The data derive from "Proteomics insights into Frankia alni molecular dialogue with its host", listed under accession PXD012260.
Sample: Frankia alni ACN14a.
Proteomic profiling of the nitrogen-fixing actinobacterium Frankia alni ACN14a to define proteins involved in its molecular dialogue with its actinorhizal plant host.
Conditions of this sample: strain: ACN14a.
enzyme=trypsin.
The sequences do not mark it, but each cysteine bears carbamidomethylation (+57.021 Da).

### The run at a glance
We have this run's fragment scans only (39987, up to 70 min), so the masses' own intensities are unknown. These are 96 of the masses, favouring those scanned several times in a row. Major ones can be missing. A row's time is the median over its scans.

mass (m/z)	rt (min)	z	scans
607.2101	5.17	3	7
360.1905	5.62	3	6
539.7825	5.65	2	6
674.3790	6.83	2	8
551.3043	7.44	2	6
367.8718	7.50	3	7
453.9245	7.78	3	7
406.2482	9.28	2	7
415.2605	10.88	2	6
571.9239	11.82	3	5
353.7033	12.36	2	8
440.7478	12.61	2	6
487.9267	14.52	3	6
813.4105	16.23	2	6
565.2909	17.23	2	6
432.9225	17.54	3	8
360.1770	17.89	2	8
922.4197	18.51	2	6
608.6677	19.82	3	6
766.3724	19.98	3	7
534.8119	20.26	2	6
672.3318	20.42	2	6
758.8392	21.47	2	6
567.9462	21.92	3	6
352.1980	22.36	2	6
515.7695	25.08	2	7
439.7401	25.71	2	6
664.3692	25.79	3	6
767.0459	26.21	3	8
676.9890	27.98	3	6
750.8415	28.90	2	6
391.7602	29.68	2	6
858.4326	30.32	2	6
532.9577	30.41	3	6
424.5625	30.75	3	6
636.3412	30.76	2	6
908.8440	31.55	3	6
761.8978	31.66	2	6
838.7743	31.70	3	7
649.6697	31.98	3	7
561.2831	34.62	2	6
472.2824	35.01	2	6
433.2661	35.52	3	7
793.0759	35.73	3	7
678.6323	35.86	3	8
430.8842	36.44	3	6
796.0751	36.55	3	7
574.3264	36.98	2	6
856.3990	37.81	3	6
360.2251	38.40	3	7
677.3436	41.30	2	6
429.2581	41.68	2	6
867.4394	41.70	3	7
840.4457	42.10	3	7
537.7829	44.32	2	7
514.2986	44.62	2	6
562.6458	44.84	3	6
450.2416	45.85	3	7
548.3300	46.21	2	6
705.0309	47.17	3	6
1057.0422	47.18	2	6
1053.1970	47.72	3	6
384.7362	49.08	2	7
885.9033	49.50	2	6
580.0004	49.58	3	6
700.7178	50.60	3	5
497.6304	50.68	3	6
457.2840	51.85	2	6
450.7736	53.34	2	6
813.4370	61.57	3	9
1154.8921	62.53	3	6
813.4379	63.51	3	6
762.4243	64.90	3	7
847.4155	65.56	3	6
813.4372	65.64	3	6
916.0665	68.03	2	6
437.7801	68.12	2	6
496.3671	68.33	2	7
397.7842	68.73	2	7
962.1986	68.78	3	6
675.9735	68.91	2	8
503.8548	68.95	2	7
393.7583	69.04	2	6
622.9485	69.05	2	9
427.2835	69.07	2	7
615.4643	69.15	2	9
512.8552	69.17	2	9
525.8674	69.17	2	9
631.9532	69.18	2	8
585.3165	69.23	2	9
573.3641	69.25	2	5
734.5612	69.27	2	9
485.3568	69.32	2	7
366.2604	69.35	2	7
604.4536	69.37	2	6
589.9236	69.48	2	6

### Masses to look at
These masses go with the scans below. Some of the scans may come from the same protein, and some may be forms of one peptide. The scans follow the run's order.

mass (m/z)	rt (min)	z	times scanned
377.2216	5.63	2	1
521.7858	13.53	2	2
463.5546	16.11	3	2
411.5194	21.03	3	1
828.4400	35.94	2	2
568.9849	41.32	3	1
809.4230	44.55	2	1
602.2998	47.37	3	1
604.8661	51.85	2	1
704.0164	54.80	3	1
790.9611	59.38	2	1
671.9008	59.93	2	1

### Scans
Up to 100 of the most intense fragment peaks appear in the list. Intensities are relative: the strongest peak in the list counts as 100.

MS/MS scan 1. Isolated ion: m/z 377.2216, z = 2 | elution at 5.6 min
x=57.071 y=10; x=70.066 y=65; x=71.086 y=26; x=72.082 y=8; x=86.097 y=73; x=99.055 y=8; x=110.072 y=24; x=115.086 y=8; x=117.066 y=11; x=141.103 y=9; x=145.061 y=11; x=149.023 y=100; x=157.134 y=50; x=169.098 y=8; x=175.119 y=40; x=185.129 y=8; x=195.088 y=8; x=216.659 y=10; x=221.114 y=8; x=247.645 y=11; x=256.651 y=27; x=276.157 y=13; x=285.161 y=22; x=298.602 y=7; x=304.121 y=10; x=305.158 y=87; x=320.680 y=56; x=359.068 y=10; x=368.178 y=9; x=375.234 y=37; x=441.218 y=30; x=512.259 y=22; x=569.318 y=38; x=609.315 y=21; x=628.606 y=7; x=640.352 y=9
Fragment matches: 175.12 y(1) +R, 375.23 y(3) +TV, 256.65 y(4) 2+ +H, 569.32 y(5) +G, 285.16 y(5) 2+, 640.35 y(6) +A, 320.68 y(6) 2+, 185.13 b(2) +LA, 247.65 y(4)-H2O 2+, 276.16 y(5)-H2O 2+, 157.13 a(2), 195.09 int. GH, 72.08 imm(V), 86.10 imm(L/I), 110.07 imm(H)
Shortlist:
- LAGHTVR [confident]
Source protein: Oxidoreductase (FRAAL4777, Q0RGG9)

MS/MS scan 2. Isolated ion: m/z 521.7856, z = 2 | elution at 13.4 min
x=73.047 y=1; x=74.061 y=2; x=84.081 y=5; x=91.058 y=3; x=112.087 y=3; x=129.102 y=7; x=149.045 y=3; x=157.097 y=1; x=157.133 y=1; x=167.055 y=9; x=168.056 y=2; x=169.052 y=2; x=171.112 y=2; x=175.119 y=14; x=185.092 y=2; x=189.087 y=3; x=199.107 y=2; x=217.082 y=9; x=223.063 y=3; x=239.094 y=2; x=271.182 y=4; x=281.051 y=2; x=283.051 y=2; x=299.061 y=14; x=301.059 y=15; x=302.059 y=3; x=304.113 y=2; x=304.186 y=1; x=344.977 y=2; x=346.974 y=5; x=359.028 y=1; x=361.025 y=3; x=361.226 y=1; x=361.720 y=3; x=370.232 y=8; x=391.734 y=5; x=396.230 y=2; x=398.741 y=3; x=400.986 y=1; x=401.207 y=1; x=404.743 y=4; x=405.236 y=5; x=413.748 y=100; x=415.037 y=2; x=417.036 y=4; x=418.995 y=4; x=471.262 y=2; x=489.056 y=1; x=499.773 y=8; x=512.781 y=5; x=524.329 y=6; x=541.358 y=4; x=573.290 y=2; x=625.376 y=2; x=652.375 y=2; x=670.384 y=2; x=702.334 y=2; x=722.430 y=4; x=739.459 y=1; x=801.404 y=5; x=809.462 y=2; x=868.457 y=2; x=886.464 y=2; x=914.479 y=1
Fragment matches: 175.12 y(1) +R, 541.36 y(4) +PLR, 271.18 y(4) 2+, 739.46 y(6) +PT, 370.23 y(6) 2+, 413.75 y(7) 2+ +S, 471.26 y(8) 2+ +D, 217.08 b(2) +TD, 304.11 b(3) +S, 868.46 b(8), 524.33 y(4)-NH3, 625.38 y(5)-NH3, 722.43 y(6)-NH3, 361.23 y(6)-H2O 2+, 361.72 y(6)-NH3 2+, 809.46 y(7)-NH3, 404.74 y(7)-H2O 2+, 405.24 y(7)-NH3 2+, 74.06 a(1), 189.09 a(2), 512.78 prec-H2O 2+, 157.10 int. SP-CO, 171.11 int. PT-CO, 185.09 int. SP, 199.11 int. PT, 112.09 imm(R-NH3)
Shortlist:
- TDSPTPLRR [confident]
Source protein: Halogenase (FRAAL0926, Q0RS73)

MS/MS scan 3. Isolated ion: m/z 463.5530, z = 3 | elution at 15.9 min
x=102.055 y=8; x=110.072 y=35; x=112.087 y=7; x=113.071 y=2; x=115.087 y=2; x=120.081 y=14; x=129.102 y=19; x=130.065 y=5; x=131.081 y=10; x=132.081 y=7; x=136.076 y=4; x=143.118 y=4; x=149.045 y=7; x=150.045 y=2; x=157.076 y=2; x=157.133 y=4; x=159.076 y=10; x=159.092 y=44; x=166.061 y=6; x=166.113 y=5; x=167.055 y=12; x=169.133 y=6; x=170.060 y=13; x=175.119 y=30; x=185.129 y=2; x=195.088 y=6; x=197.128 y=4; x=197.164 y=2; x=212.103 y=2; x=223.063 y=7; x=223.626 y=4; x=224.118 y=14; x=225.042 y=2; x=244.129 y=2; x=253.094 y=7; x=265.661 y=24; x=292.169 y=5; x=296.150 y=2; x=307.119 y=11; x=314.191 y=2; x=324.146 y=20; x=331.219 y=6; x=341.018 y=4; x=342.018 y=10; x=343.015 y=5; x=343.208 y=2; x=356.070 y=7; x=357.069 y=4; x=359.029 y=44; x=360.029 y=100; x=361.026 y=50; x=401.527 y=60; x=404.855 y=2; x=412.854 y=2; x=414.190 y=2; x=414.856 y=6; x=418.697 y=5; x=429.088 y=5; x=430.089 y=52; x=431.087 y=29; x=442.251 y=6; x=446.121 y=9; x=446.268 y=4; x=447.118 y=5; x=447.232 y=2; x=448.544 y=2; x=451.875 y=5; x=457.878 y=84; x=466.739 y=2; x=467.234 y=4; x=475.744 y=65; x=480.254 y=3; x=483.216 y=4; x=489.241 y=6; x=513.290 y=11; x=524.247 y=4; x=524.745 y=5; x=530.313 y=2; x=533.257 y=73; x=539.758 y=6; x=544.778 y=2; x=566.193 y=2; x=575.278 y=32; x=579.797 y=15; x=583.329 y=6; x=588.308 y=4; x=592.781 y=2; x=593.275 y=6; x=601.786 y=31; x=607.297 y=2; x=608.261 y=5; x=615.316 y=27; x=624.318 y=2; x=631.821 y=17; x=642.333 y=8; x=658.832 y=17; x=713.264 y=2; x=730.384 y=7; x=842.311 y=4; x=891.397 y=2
Fragment matches: 175.12 y(1) +R, 331.22 y(2) +R, 166.11 y(2) 2+, 530.31 y(4) +AQ, 265.66 y(4) 2+, 447.23 y(7) 2+ +SFE, 475.74 y(8) 2+ +G, 533.26 y(9) 2+ +D, 601.79 y(10) 2+ +H, 401.53 y(10) 3+, 324.15 b(2) +WH, 314.19 y(2)-NH3, 442.25 y(3)-NH3, 513.29 y(4)-NH3, 642.33 y(5)-NH3, 466.74 y(8)-H2O 2+, 467.23 y(8)-NH3 2+, 524.25 y(9)-H2O 2+, 524.75 y(9)-NH3 2+, 592.78 y(10)-H2O 2+, 593.28 y(10)-NH3 2+, 296.15 a(2), 457.88 prec-NH3 3+, 102.06 imm(E), 110.07 imm(H), 112.09 imm(R-NH3), 120.08 imm(F), 159.09 imm(W)
Shortlist:
- WHDGSFEAQRR [confident]
Source protein: Halogenase (FRAAL0926, Q0RS73)
Likely interfering peptide: SGVVHGLTR, 2+, precursor 463.26. Ions: 244.13 b(3), 446.27 y(4), 480.25 b(5), 583.33 y(5)

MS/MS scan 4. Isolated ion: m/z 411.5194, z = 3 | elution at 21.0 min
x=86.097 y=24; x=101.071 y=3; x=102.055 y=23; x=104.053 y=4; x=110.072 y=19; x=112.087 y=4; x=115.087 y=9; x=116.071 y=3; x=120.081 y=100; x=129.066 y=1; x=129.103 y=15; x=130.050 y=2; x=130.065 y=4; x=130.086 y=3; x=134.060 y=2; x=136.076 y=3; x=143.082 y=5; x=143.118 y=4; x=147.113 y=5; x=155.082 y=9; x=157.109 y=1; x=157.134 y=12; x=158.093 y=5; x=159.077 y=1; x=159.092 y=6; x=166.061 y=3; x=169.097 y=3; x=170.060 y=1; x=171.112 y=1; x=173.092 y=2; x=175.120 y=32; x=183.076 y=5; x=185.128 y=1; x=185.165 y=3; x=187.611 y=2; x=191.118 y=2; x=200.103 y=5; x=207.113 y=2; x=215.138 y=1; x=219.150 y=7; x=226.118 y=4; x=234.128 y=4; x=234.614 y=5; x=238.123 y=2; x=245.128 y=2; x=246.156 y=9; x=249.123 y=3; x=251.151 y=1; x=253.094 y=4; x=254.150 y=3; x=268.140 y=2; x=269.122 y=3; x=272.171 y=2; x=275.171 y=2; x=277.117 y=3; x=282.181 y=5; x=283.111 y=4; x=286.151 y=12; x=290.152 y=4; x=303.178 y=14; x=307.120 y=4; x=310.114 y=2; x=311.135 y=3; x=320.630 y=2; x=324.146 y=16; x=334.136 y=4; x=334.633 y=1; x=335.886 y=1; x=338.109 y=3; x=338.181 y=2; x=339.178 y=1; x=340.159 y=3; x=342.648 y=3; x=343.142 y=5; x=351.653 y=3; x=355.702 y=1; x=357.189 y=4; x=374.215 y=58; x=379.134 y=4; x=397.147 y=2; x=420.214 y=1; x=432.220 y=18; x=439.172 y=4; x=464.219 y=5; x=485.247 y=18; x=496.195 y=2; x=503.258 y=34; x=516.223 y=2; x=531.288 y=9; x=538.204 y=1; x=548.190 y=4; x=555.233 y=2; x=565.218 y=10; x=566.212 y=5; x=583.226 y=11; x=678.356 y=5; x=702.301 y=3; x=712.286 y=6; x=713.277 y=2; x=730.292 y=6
Compared with scan 3, the neutral mass is about 156.10 Da lighter. The peaks in common include scan 3's b(2) and y(1). Moved by the same mass, divided by the ion's charge: that scan's y(4) to 374.22 (y(3) here), y(4) 2+ to 187.61 (y(3) 2+ here).
Fragment matches: 175.12 y(1) +R, 303.18 y(2) +Q, 374.22 y(3) +A, 187.61 y(3) 2+, 503.26 y(4) +E, 324.15 b(2) +WH, 439.17 b(3) +D, 496.20 b(4) +G, 583.23 b(5) +S, 730.29 b(6) +F, 157.11 y(1)-H2O, 158.09 y(1)-NH3, 286.15 y(2)-NH3, 357.19 y(3)-NH3, 485.25 y(4)-H2O, 565.22 b(5)-H2O, 283.11 b(5)-H2O 2+, 712.29 b(6)-H2O, 555.23 a(5), 702.30 a(6), 200.10 int. AQ, 249.12 int. FE-CO, 253.09 int. HD, 277.12 int. FE, 310.11 int. HDG, 397.15 int. HDGS, 101.07 imm(Q), 102.06 imm(E), 110.07 imm(H), 112.09 imm(R-NH3), 120.08 imm(F), 159.09 imm(W)
Shortlist:
- WHDGSFEAQR [confident]
Source protein: Halogenase (FRAAL0926, Q0RS73)

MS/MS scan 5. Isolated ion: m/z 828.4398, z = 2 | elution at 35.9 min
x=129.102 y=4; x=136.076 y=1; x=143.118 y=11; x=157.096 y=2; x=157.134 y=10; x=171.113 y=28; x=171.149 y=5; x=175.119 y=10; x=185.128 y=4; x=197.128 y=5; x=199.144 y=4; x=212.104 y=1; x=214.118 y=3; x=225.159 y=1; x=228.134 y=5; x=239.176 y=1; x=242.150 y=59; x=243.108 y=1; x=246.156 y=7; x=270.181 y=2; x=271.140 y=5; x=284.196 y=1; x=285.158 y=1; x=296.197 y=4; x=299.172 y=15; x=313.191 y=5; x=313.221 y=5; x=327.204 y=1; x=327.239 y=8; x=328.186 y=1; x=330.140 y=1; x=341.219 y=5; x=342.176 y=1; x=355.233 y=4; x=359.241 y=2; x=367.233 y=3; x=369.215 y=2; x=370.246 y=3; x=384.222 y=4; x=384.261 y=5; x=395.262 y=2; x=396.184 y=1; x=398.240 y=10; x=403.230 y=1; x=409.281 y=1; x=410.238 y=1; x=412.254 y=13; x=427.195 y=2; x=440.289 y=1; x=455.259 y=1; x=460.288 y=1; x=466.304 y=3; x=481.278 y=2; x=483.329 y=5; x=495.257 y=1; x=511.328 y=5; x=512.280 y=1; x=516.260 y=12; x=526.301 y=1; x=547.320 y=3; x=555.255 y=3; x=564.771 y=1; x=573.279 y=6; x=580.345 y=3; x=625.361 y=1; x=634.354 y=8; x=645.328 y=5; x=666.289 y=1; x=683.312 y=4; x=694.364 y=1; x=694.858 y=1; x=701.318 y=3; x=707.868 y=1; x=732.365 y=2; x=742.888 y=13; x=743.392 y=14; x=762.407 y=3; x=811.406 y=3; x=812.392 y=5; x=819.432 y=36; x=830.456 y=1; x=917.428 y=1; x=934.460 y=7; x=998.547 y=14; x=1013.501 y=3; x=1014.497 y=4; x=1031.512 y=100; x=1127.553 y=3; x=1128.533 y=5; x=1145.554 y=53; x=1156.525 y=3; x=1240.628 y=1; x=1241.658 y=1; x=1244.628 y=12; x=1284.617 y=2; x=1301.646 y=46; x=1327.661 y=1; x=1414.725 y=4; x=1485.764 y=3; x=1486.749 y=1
Fragment matches: 175.12 y(1) +R, 246.16 y(2) +A, 359.24 y(3) +I, 460.29 y(4) +T, 547.32 y(5) +S, 634.35 y(6) +S, 762.41 y(7) +Q, 819.43 y(8) +G, 934.46 y(9) +D, 1031.51 y(10) +P, 516.26 y(10) 2+, 1145.55 y(11) +N, 573.28 y(11) 2+, 1244.63 y(12) +V, 1301.65 y(13) +G, 1414.73 y(14) +I, 707.87 y(14) 2+, 1485.76 y(15) +A, 743.39 y(15) 2+, 171.11 b(2) +AV, 242.15 b(3) +A, 355.23 b(4) +I, 412.25 b(5) +G, 511.33 b(6) +V, 625.36 b(7) +N, 917.43 y(9)-NH3, 1013.50 y(10)-H2O, 1127.55 y(11)-H2O, 1128.53 y(11)-NH3, 564.77 y(11)-NH3 2+, 1284.62 y(13)-NH3, 143.12 a(2), 327.24 a(4), 384.26 a(5), 483.33 a(6), 129.10 int. GV-CO, 157.10 int. GV, 157.13 int. AI-CO, 185.13 int. AI, 212.10 int. NP, 214.12 int. VN, 270.18 int. IGV, 271.14 int. GVN, 284.20 int. VAI, 341.22 int. VAIG, 384.22 int. IGVN, 1014.50 y(10)-H2O isotope
Shortlist:
- AVAIGVNPDGQSSTIAR [confident]
Source protein: Ferritin/DPS domain-containing protein (FRAAL5730, Q0RDV4)

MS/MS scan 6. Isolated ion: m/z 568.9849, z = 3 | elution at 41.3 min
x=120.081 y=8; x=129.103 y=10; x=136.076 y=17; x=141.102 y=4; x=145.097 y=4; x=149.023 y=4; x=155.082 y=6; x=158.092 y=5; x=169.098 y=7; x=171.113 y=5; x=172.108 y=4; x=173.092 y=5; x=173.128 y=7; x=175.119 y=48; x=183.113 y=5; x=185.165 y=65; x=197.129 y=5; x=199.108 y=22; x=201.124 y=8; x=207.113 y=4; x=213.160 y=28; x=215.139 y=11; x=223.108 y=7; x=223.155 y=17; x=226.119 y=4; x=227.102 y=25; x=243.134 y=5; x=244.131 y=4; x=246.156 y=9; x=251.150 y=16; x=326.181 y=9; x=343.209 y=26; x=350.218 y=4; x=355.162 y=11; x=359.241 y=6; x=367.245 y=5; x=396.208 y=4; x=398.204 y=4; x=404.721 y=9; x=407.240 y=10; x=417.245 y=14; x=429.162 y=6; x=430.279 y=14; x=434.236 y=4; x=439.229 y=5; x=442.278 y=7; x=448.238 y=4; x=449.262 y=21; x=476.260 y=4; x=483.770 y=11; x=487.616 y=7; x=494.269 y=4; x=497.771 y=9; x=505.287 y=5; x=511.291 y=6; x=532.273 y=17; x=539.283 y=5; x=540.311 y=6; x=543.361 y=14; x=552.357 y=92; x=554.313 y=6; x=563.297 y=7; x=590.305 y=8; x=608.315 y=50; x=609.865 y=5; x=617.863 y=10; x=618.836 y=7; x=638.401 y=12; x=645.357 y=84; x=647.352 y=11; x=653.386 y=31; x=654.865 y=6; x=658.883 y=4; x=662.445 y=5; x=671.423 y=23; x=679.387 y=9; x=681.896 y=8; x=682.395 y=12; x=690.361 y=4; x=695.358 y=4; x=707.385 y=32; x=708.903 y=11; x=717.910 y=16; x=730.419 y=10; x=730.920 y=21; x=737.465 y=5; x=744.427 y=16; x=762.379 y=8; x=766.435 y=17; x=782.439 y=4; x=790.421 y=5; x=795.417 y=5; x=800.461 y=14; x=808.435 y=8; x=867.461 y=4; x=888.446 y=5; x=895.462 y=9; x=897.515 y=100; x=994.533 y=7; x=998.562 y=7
Fragment matches: 175.12 y(1) +R, 246.16 y(2) +A, 359.24 y(3) +L, 430.28 y(4) +A, 543.36 y(5) +L, 671.42 y(6) +Q, 800.46 y(7) +E, 897.52 y(8) +P, 449.26 y(8) 2+, 998.56 y(9) +T, 251.15 b(2) +HI, 407.24 b(4) +GV, 494.27 b(5) +S, 608.32 b(6) +N, 707.39 b(7) +V, 808.44 b(8) +T, 404.72 b(8) 2+, 158.09 y(1)-NH3, 540.31 y(10)-H2O 2+, 476.26 b(5)-H2O, 590.31 b(6)-H2O, 690.36 b(7)-NH3, 790.42 b(8)-H2O, 396.21 b(8)-NH3 2+, 223.16 a(2), 679.39 a(7), 226.12 int. GVS-H2O, 244.13 int. GVS, 355.16 int. PEQ, 539.28 int. PEQLA
Shortlist:
- HIGVSNVTPEQLALAR [confident]
Source protein: Oxidoreductase (FRAAL4777, Q0RGG9)

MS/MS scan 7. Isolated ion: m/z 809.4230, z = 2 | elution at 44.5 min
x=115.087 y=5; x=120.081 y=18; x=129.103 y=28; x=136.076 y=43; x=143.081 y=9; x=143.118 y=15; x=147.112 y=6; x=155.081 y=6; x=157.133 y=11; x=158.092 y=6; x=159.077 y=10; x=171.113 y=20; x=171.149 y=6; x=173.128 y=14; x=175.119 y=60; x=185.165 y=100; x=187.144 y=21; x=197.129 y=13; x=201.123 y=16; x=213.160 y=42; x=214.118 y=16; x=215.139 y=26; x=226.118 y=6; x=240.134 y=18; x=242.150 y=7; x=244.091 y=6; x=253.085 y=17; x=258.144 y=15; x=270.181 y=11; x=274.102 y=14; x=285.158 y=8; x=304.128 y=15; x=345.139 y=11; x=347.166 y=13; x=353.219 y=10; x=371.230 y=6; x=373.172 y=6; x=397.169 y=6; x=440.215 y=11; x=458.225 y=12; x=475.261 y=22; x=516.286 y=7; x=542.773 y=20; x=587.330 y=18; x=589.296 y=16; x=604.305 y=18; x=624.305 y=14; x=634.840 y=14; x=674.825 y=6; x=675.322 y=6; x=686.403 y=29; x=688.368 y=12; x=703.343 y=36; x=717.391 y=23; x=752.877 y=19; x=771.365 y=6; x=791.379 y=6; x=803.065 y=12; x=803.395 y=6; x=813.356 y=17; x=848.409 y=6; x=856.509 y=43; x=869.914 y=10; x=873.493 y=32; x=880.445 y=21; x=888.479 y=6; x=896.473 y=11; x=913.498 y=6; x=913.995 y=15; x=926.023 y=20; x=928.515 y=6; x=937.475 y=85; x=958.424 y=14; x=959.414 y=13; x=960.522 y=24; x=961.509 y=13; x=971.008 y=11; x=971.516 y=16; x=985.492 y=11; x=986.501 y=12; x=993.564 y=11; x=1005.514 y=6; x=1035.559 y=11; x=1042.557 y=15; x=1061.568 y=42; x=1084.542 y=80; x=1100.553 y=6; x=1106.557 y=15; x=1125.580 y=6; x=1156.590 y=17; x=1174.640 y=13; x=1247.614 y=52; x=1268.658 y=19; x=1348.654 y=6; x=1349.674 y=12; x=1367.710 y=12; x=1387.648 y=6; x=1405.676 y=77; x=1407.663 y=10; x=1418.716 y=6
Fragment matches: 175.12 y(1) +R, 347.17 y(3) +GD, 475.26 y(4) +K, 604.31 y(5) +E, 717.39 y(6) +L, 880.45 y(7) +Y, 937.48 y(8) +G, 1084.54 y(9) +F, 542.77 y(9) 2+, 1247.61 y(10) +Y, 624.31 y(10) 2+, 1348.65 y(11) +T, 674.83 y(11) 2+, 1405.68 y(12) +G, 703.34 y(12) 2+, 752.88 y(13) 2+ +V, 213.16 b(2) +IV, 270.18 b(3) +G, 371.23 b(4) +T, 158.09 y(1)-NH3, 1387.65 y(12)-H2O, 353.22 b(4)-H2O, 516.29 b(5)-H2O, 185.17 a(2), 159.08 int. GT, 120.08 imm(F), 136.08 imm(Y), 675.32 y(11) 2+ isotope
Shortlist:
- IVGTYFGYLEKGDR [probable]
Source protein: Halogenase (FRAAL0926, Q0RS73)
Likely interfering peptide: VTGDALTSPMQGTIVK, 2+, precursor 809.43. Ions: 147.11 y(1), 201.12 b(2), 258.14 b(3), 373.17 b(4), 873.49 y(8), 960.52 y(9), 1061.57 y(10)

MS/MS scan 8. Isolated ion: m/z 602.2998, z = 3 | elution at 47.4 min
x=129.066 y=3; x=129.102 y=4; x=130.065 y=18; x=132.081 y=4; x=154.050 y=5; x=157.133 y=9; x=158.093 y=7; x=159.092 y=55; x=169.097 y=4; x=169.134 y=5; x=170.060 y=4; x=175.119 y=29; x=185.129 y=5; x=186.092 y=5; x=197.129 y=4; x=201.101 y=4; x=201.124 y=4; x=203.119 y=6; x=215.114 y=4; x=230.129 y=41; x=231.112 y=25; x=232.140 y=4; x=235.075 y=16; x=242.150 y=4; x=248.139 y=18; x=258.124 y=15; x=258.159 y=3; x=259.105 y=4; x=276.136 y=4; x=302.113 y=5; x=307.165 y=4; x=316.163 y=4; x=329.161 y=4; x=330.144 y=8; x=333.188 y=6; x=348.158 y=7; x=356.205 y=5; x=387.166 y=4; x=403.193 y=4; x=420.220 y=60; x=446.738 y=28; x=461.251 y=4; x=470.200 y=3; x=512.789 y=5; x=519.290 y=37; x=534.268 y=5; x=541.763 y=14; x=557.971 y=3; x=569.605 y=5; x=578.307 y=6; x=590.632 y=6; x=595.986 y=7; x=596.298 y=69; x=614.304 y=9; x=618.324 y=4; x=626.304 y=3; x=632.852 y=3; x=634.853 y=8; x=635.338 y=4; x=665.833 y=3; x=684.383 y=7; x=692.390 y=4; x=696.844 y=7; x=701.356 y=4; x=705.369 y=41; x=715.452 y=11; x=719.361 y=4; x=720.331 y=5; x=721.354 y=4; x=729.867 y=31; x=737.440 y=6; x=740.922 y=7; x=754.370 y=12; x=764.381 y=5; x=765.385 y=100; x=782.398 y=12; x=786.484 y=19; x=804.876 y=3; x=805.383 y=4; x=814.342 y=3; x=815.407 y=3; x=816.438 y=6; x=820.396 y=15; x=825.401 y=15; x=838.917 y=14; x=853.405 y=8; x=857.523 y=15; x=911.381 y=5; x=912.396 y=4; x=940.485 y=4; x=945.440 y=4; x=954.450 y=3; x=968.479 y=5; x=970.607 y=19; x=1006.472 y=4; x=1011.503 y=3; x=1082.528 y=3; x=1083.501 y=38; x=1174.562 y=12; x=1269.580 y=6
Fragment matches: 175.12 y(1) +R, 232.14 y(2) +G, 333.19 y(3) +T, 420.22 y(4) +S, 519.29 y(5) +V, 705.37 y(6) +W, 820.40 y(7) +D, 1006.47 y(8) +W, 1174.56 y(10) +PA, 665.83 y(11) 2+ +R, 701.36 y(12) 2+ +A, 729.87 y(13) 2+ +G, 765.39 y(14) 2+ +A, 838.92 y(15) 2+ +F, 276.14 b(2) +QF, 158.09 y(1)-NH3, 215.11 y(2)-NH3, 316.16 y(3)-NH3, 403.19 y(4)-NH3, 721.35 y(13)-NH3 2+, 258.12 b(2)-H2O, 259.11 b(2)-NH3, 329.16 b(3)-H2O, 330.14 b(3)-NH3, 387.17 b(4)-NH3, 614.30 b(6)-NH3, 307.17 b(6)-H2O 2+, 782.40 b(8)-NH3, 968.48 b(9)-NH3, 1082.53 b(10)-H2O, 1083.50 b(10)-NH3, 541.76 b(10)-H2O 2+, 1269.58 b(11)-NH3, 248.14 a(2), 596.30 prec-H2O 3+, 129.07 int. AG, 169.10 int. PA, 302.11 int. WD, 356.21 int. AGAR, 470.20 int. PAWD, 159.09 imm(W)
Shortlist:
- QFAGARPAWDWVSTGR [confident]
Source protein: Halogenase (FRAAL0926, Q0RS73)

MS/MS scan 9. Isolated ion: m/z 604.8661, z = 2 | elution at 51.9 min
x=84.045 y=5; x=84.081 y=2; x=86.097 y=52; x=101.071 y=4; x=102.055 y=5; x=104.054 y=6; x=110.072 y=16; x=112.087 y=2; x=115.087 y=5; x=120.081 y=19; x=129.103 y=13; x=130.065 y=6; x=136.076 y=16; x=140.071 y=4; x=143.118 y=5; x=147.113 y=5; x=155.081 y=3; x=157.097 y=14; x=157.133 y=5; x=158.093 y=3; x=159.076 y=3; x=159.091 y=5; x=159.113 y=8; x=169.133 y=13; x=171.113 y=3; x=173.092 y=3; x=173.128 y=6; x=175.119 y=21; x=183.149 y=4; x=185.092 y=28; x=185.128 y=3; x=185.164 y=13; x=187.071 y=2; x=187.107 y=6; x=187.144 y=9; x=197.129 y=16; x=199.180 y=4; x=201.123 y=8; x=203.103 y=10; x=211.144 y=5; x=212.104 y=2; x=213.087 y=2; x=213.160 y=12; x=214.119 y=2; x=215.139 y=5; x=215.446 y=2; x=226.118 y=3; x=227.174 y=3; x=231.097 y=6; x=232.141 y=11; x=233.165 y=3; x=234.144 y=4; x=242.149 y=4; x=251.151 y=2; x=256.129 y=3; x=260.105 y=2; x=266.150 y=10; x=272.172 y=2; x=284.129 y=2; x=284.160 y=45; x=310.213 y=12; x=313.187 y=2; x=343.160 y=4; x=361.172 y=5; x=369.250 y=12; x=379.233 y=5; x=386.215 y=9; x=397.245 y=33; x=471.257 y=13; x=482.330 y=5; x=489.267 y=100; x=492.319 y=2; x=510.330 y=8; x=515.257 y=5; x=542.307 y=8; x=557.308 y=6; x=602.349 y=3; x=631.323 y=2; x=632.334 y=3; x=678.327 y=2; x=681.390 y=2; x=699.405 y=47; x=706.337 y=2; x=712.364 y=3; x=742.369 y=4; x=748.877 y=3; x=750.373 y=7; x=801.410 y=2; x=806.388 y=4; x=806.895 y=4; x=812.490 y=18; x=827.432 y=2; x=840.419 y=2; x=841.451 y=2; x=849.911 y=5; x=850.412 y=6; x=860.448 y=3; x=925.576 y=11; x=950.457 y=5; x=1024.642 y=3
Fragment matches: 147.11 y(1) +K, 234.14 y(2) +S, 489.27 y(5) +PGT, 602.35 y(6) +I, 699.41 y(7) +P, 812.49 y(8) +L, 925.58 y(9) +L, 1024.64 y(10) +V, 185.09 b(2) +SP, 284.16 b(3) +V, 397.25 b(4) +L, 510.33 b(5) +L, 129.10 y(1)-H2O, 471.26 y(5)-H2O, 681.39 y(7)-H2O, 266.15 b(3)-H2O, 379.23 b(4)-H2O, 492.32 b(5)-H2O, 157.10 a(2), 369.25 a(4), 155.08 int. PG, 159.08 int. GT, 169.13 int. PV-CO, 183.15 int. LP-CO, 185.16 int. VL-CO, 197.13 int. PV, 199.18 int. LL-CO, 211.14 int. LP, 213.16 int. VL, 227.17 int. LL, 256.13 int. PGT, 310.21 int. PVL, 343.16 int. PGTS, 84.08 imm(K-NH3), 86.10 imm(L/I)
Shortlist:
- SPVLLPIPGTSK [confident]
Source protein: Oxidoreductase (FRAAL4777, Q0RGG9)

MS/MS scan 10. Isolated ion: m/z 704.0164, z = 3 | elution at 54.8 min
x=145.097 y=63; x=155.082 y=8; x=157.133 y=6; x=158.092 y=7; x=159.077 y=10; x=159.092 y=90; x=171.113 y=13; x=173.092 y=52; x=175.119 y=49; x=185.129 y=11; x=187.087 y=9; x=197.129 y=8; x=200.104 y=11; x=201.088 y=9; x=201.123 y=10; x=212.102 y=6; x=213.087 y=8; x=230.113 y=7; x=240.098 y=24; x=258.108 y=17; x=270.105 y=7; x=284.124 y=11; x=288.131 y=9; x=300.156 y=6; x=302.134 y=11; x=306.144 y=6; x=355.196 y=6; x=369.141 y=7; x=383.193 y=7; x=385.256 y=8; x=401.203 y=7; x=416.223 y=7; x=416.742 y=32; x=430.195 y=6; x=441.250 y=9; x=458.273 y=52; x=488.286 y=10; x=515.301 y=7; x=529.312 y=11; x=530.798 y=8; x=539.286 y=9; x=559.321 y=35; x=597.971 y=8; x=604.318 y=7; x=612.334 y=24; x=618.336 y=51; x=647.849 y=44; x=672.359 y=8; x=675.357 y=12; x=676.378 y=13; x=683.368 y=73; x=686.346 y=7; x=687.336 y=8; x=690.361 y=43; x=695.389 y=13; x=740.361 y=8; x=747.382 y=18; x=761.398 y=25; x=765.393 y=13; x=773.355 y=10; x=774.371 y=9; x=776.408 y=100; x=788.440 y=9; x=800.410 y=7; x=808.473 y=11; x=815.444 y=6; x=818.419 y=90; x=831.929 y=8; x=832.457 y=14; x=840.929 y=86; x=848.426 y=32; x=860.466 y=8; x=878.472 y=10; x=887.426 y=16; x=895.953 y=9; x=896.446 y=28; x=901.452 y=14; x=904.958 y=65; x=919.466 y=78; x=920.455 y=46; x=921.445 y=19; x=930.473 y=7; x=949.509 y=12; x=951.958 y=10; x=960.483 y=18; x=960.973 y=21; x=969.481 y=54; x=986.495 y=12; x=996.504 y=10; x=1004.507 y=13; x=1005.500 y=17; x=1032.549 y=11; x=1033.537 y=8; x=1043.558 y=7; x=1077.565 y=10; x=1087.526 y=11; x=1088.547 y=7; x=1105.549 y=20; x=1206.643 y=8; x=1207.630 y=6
Fragment matches: 175.12 y(1) +R, 529.31 y(5), 676.38 y(6) +F, 416.74 y(7) 2+ +R, 530.80 y(9) 2+ +LD, 612.33 y(10) 2+ +Y, 647.85 y(11) 2+ +A, 683.37 y(12) 2+ +A, 776.41 y(13) 2+ +W, 840.93 y(14) 2+ +E, 904.96 y(15) 2+ +Q, 969.48 y(16) 2+ +E, 173.09 b(2) +TA, 302.13 b(3) +E, 430.20 b(4) +Q, 158.09 y(1)-NH3, 930.47 y(8)-NH3, 1043.56 y(9)-NH3, 831.93 y(14)-H2O 2+, 895.95 y(15)-H2O 2+, 896.45 y(15)-NH3 2+, 960.48 y(16)-H2O 2+, 960.97 y(16)-NH3 2+, 155.08 b(2)-H2O, 284.12 b(3)-H2O, 145.10 a(2), 201.09 int. AE, 230.11 int. EQ-CO, 240.10 int. EQ-H2O, 258.11 int. EQ, 306.14 int. AAY, 355.20 int. PSVA, 159.09 imm(W)
Shortlist:
- TAEQEWAAYLDRFPSVAR [confident]
Source protein: Halogenase (FRAAL0926, Q0RS73)
Likely interfering peptide: IGHGLAESLAQLATEPAQFR, 3+, precursor 703.71. Ions: 171.11 b(2), 618.34 y(5), 747.38 y(6), 765.39 b(8), 848.43 y(7), 878.47 b(9), 919.47 y(8), 949.51 b(10), 1032.55 y(9), 1077.57 b(11)

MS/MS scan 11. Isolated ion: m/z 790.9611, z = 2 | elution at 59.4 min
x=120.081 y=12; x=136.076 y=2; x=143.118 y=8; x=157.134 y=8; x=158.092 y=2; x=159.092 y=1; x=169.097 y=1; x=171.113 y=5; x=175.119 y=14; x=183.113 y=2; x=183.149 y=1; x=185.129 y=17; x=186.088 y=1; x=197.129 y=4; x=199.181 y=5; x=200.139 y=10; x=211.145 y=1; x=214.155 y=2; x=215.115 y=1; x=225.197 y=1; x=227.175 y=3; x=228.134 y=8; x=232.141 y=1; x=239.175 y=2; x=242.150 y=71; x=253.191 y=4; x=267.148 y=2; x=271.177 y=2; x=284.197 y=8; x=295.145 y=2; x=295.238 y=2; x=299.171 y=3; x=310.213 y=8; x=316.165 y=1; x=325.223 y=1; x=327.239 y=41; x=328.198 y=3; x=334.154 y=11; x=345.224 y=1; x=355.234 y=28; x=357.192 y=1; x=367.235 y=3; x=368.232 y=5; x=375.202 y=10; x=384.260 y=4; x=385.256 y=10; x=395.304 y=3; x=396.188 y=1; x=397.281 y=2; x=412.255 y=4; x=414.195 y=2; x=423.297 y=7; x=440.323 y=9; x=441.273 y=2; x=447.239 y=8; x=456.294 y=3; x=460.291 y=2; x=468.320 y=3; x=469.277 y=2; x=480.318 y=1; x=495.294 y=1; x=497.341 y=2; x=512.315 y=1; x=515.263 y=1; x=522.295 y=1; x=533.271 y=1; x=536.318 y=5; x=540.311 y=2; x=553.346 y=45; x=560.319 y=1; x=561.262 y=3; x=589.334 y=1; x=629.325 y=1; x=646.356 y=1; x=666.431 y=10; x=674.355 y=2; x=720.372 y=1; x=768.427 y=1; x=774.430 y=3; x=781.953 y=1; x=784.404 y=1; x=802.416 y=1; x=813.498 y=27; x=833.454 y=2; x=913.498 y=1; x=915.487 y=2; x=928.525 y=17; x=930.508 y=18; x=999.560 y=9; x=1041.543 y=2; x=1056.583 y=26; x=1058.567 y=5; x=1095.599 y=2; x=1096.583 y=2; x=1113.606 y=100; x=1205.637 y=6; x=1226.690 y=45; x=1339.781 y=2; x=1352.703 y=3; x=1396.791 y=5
Fragment matches: 175.12 y(1) +R, 385.26 y(3) +PL, 456.29 y(4) +A, 553.35 y(5) +P, 666.43 y(6) +L, 813.50 y(7) +F, 928.53 y(8) +D, 999.56 y(9) +A, 1056.58 y(10) +G, 1113.61 y(11) +G, 1226.69 y(12) +L, 1339.78 y(13) +L, 1396.79 y(14) +G, 185.13 b(2) +LA, 242.15 b(3) +G, 355.23 b(4) +L, 468.32 b(5) +L, 768.43 b(9), 915.49 b(10) +F, 158.09 y(1)-NH3, 271.18 y(2)-NH3, 368.23 y(3)-NH3, 536.32 y(5)-NH3, 1095.60 y(11)-H2O, 1096.58 y(11)-NH3, 157.13 a(2), 214.16 a(3), 327.24 a(4), 440.32 a(5), 781.95 prec-H2O 2+, 143.12 int. GL-CO, 169.10 int. PA, 171.11 int. GL, 183.15 int. LP-CO, 186.09 int. GGA, 199.18 int. LL-CO, 211.15 int. LP, 227.18 int. LL, 228.13 int. LGG, 284.20 int. GLL, 299.17 int. LGGA, 120.08 imm(F)
Shortlist:
- LAGLLGGADFLPAPLR [confident]
Source protein: Halogenase (FRAAL0926, Q0RS73)

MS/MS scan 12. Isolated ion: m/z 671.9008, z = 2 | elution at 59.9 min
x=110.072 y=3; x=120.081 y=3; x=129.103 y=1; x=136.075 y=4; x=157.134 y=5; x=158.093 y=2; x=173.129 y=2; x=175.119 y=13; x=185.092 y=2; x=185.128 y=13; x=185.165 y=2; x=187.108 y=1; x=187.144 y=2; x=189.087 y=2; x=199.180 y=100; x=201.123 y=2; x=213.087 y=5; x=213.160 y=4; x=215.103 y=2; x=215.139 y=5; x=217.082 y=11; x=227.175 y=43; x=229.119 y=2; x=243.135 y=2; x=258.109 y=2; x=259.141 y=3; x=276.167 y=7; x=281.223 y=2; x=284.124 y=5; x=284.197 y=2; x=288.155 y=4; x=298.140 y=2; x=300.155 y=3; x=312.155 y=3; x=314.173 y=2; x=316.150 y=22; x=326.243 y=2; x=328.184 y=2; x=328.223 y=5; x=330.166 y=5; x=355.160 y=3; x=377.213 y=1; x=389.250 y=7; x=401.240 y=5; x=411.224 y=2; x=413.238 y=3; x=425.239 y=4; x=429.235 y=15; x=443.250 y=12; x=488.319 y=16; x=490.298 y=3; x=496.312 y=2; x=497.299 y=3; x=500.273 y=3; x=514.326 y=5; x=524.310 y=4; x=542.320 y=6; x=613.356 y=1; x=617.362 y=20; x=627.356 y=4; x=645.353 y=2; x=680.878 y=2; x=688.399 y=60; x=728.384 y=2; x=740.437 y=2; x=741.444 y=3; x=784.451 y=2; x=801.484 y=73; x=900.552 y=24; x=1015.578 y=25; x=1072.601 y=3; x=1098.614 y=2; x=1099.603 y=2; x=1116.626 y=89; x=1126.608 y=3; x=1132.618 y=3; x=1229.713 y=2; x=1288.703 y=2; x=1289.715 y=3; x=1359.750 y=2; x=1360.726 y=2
Fragment matches: 175.12 y(1) +R, 276.17 y(2) +T, 389.25 y(3) +I, 488.32 y(4) +V, 617.36 y(5) +E, 688.40 y(6) +A, 801.48 y(7) +L, 900.55 y(8) +V, 1015.58 y(9) +D, 1116.63 y(10) +T, 1229.71 y(11) +I, 227.18 b(2) +LI, 328.22 b(3) +T, 443.25 b(4) +D, 542.32 b(5) +V, 158.09 y(1)-NH3, 259.14 y(2)-NH3, 784.45 y(7)-NH3, 1098.61 y(10)-H2O, 1099.60 y(10)-NH3, 425.24 b(4)-H2O, 524.31 b(5)-H2O, 199.18 a(2), 514.33 a(5), 185.17 int. VL-CO, 187.11 int. DV-CO, 187.14 int. IT-CO, 189.09 int. TD-CO, 201.12 int. EV-CO, 213.16 int. VL, 215.10 int. DV, 215.14 int. IT, 217.08 int. TD, 229.12 int. EV, 284.20 int. VLA, 298.14 int. TDV-H2O, 300.16 int. AEV, 312.16 int. ITD-H2O, 314.17 int. LAE, 316.15 int. TDV, 330.17 int. ITD, 413.24 int. VLAE, 429.24 int. ITDV
Shortlist:
- LITDVLAEVITR [confident]
Source protein: Ferritin/DPS domain-containing protein (FRAAL5730, Q0RDV4)
Likely interfering peptide: IALPDAAAGVDYLLHLTTR, 3+, precursor 670.71. Ions: 185.13 b(2), 377.21 y(3), 490.30 y(4), 627.36 y(5), 740.44 y(6)

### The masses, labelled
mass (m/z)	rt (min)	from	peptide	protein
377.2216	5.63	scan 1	LAGHTVR	Oxidoreductase (Q0RGG9)
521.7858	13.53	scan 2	TDSPTPLRR	Halogenase (Q0RS73)
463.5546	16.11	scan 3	WHDGSFEAQRR	Halogenase (Q0RS73)
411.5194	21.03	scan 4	WHDGSFEAQR	Halogenase (Q0RS73)
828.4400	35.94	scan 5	AVAIGVNPDGQSSTIAR	Ferritin/DPS domain-containing protein (Q0RDV4)
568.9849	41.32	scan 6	HIGVSNVTPEQLALAR	Oxidoreductase (Q0RGG9)
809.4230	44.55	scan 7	IVGTYFGYLEKGDR	Halogenase (Q0RS73)
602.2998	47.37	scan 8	QFAGARPAWDWVSTGR	Halogenase (Q0RS73)
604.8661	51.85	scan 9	SPVLLPIPGTSK	Oxidoreductase (Q0RGG9)
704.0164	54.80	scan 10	TAEQEWAAYLDRFPSVAR	Halogenase (Q0RS73)
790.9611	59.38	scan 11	LAGLLGGADFLPAPLR	Halogenase (Q0RS73)
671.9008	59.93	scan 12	LITDVLAEVITR	Ferritin/DPS domain-containing protein (Q0RDV4)

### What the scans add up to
- Scans 1, 6 and 9: 3 peptides of Oxidoreductase (FRAAL4777, Q0RGG9). These scans cover residues 16-22, 164-179 and 251-262 of its 308 residues.
- Scans 2, 3, 4, 7, 8, 10 and 11: 7 peptides of Halogenase (FRAAL0926, Q0RS73). These scans cover residues 275-308, 416-429, 479-494, 502-512 and 519-527 of its 549 residues.
- Scans 5 and 12: 2 peptides of Ferritin/DPS domain-containing protein (FRAAL5730, Q0RDV4). These scans cover residues 71-87 and 107-118 of its 155 residues.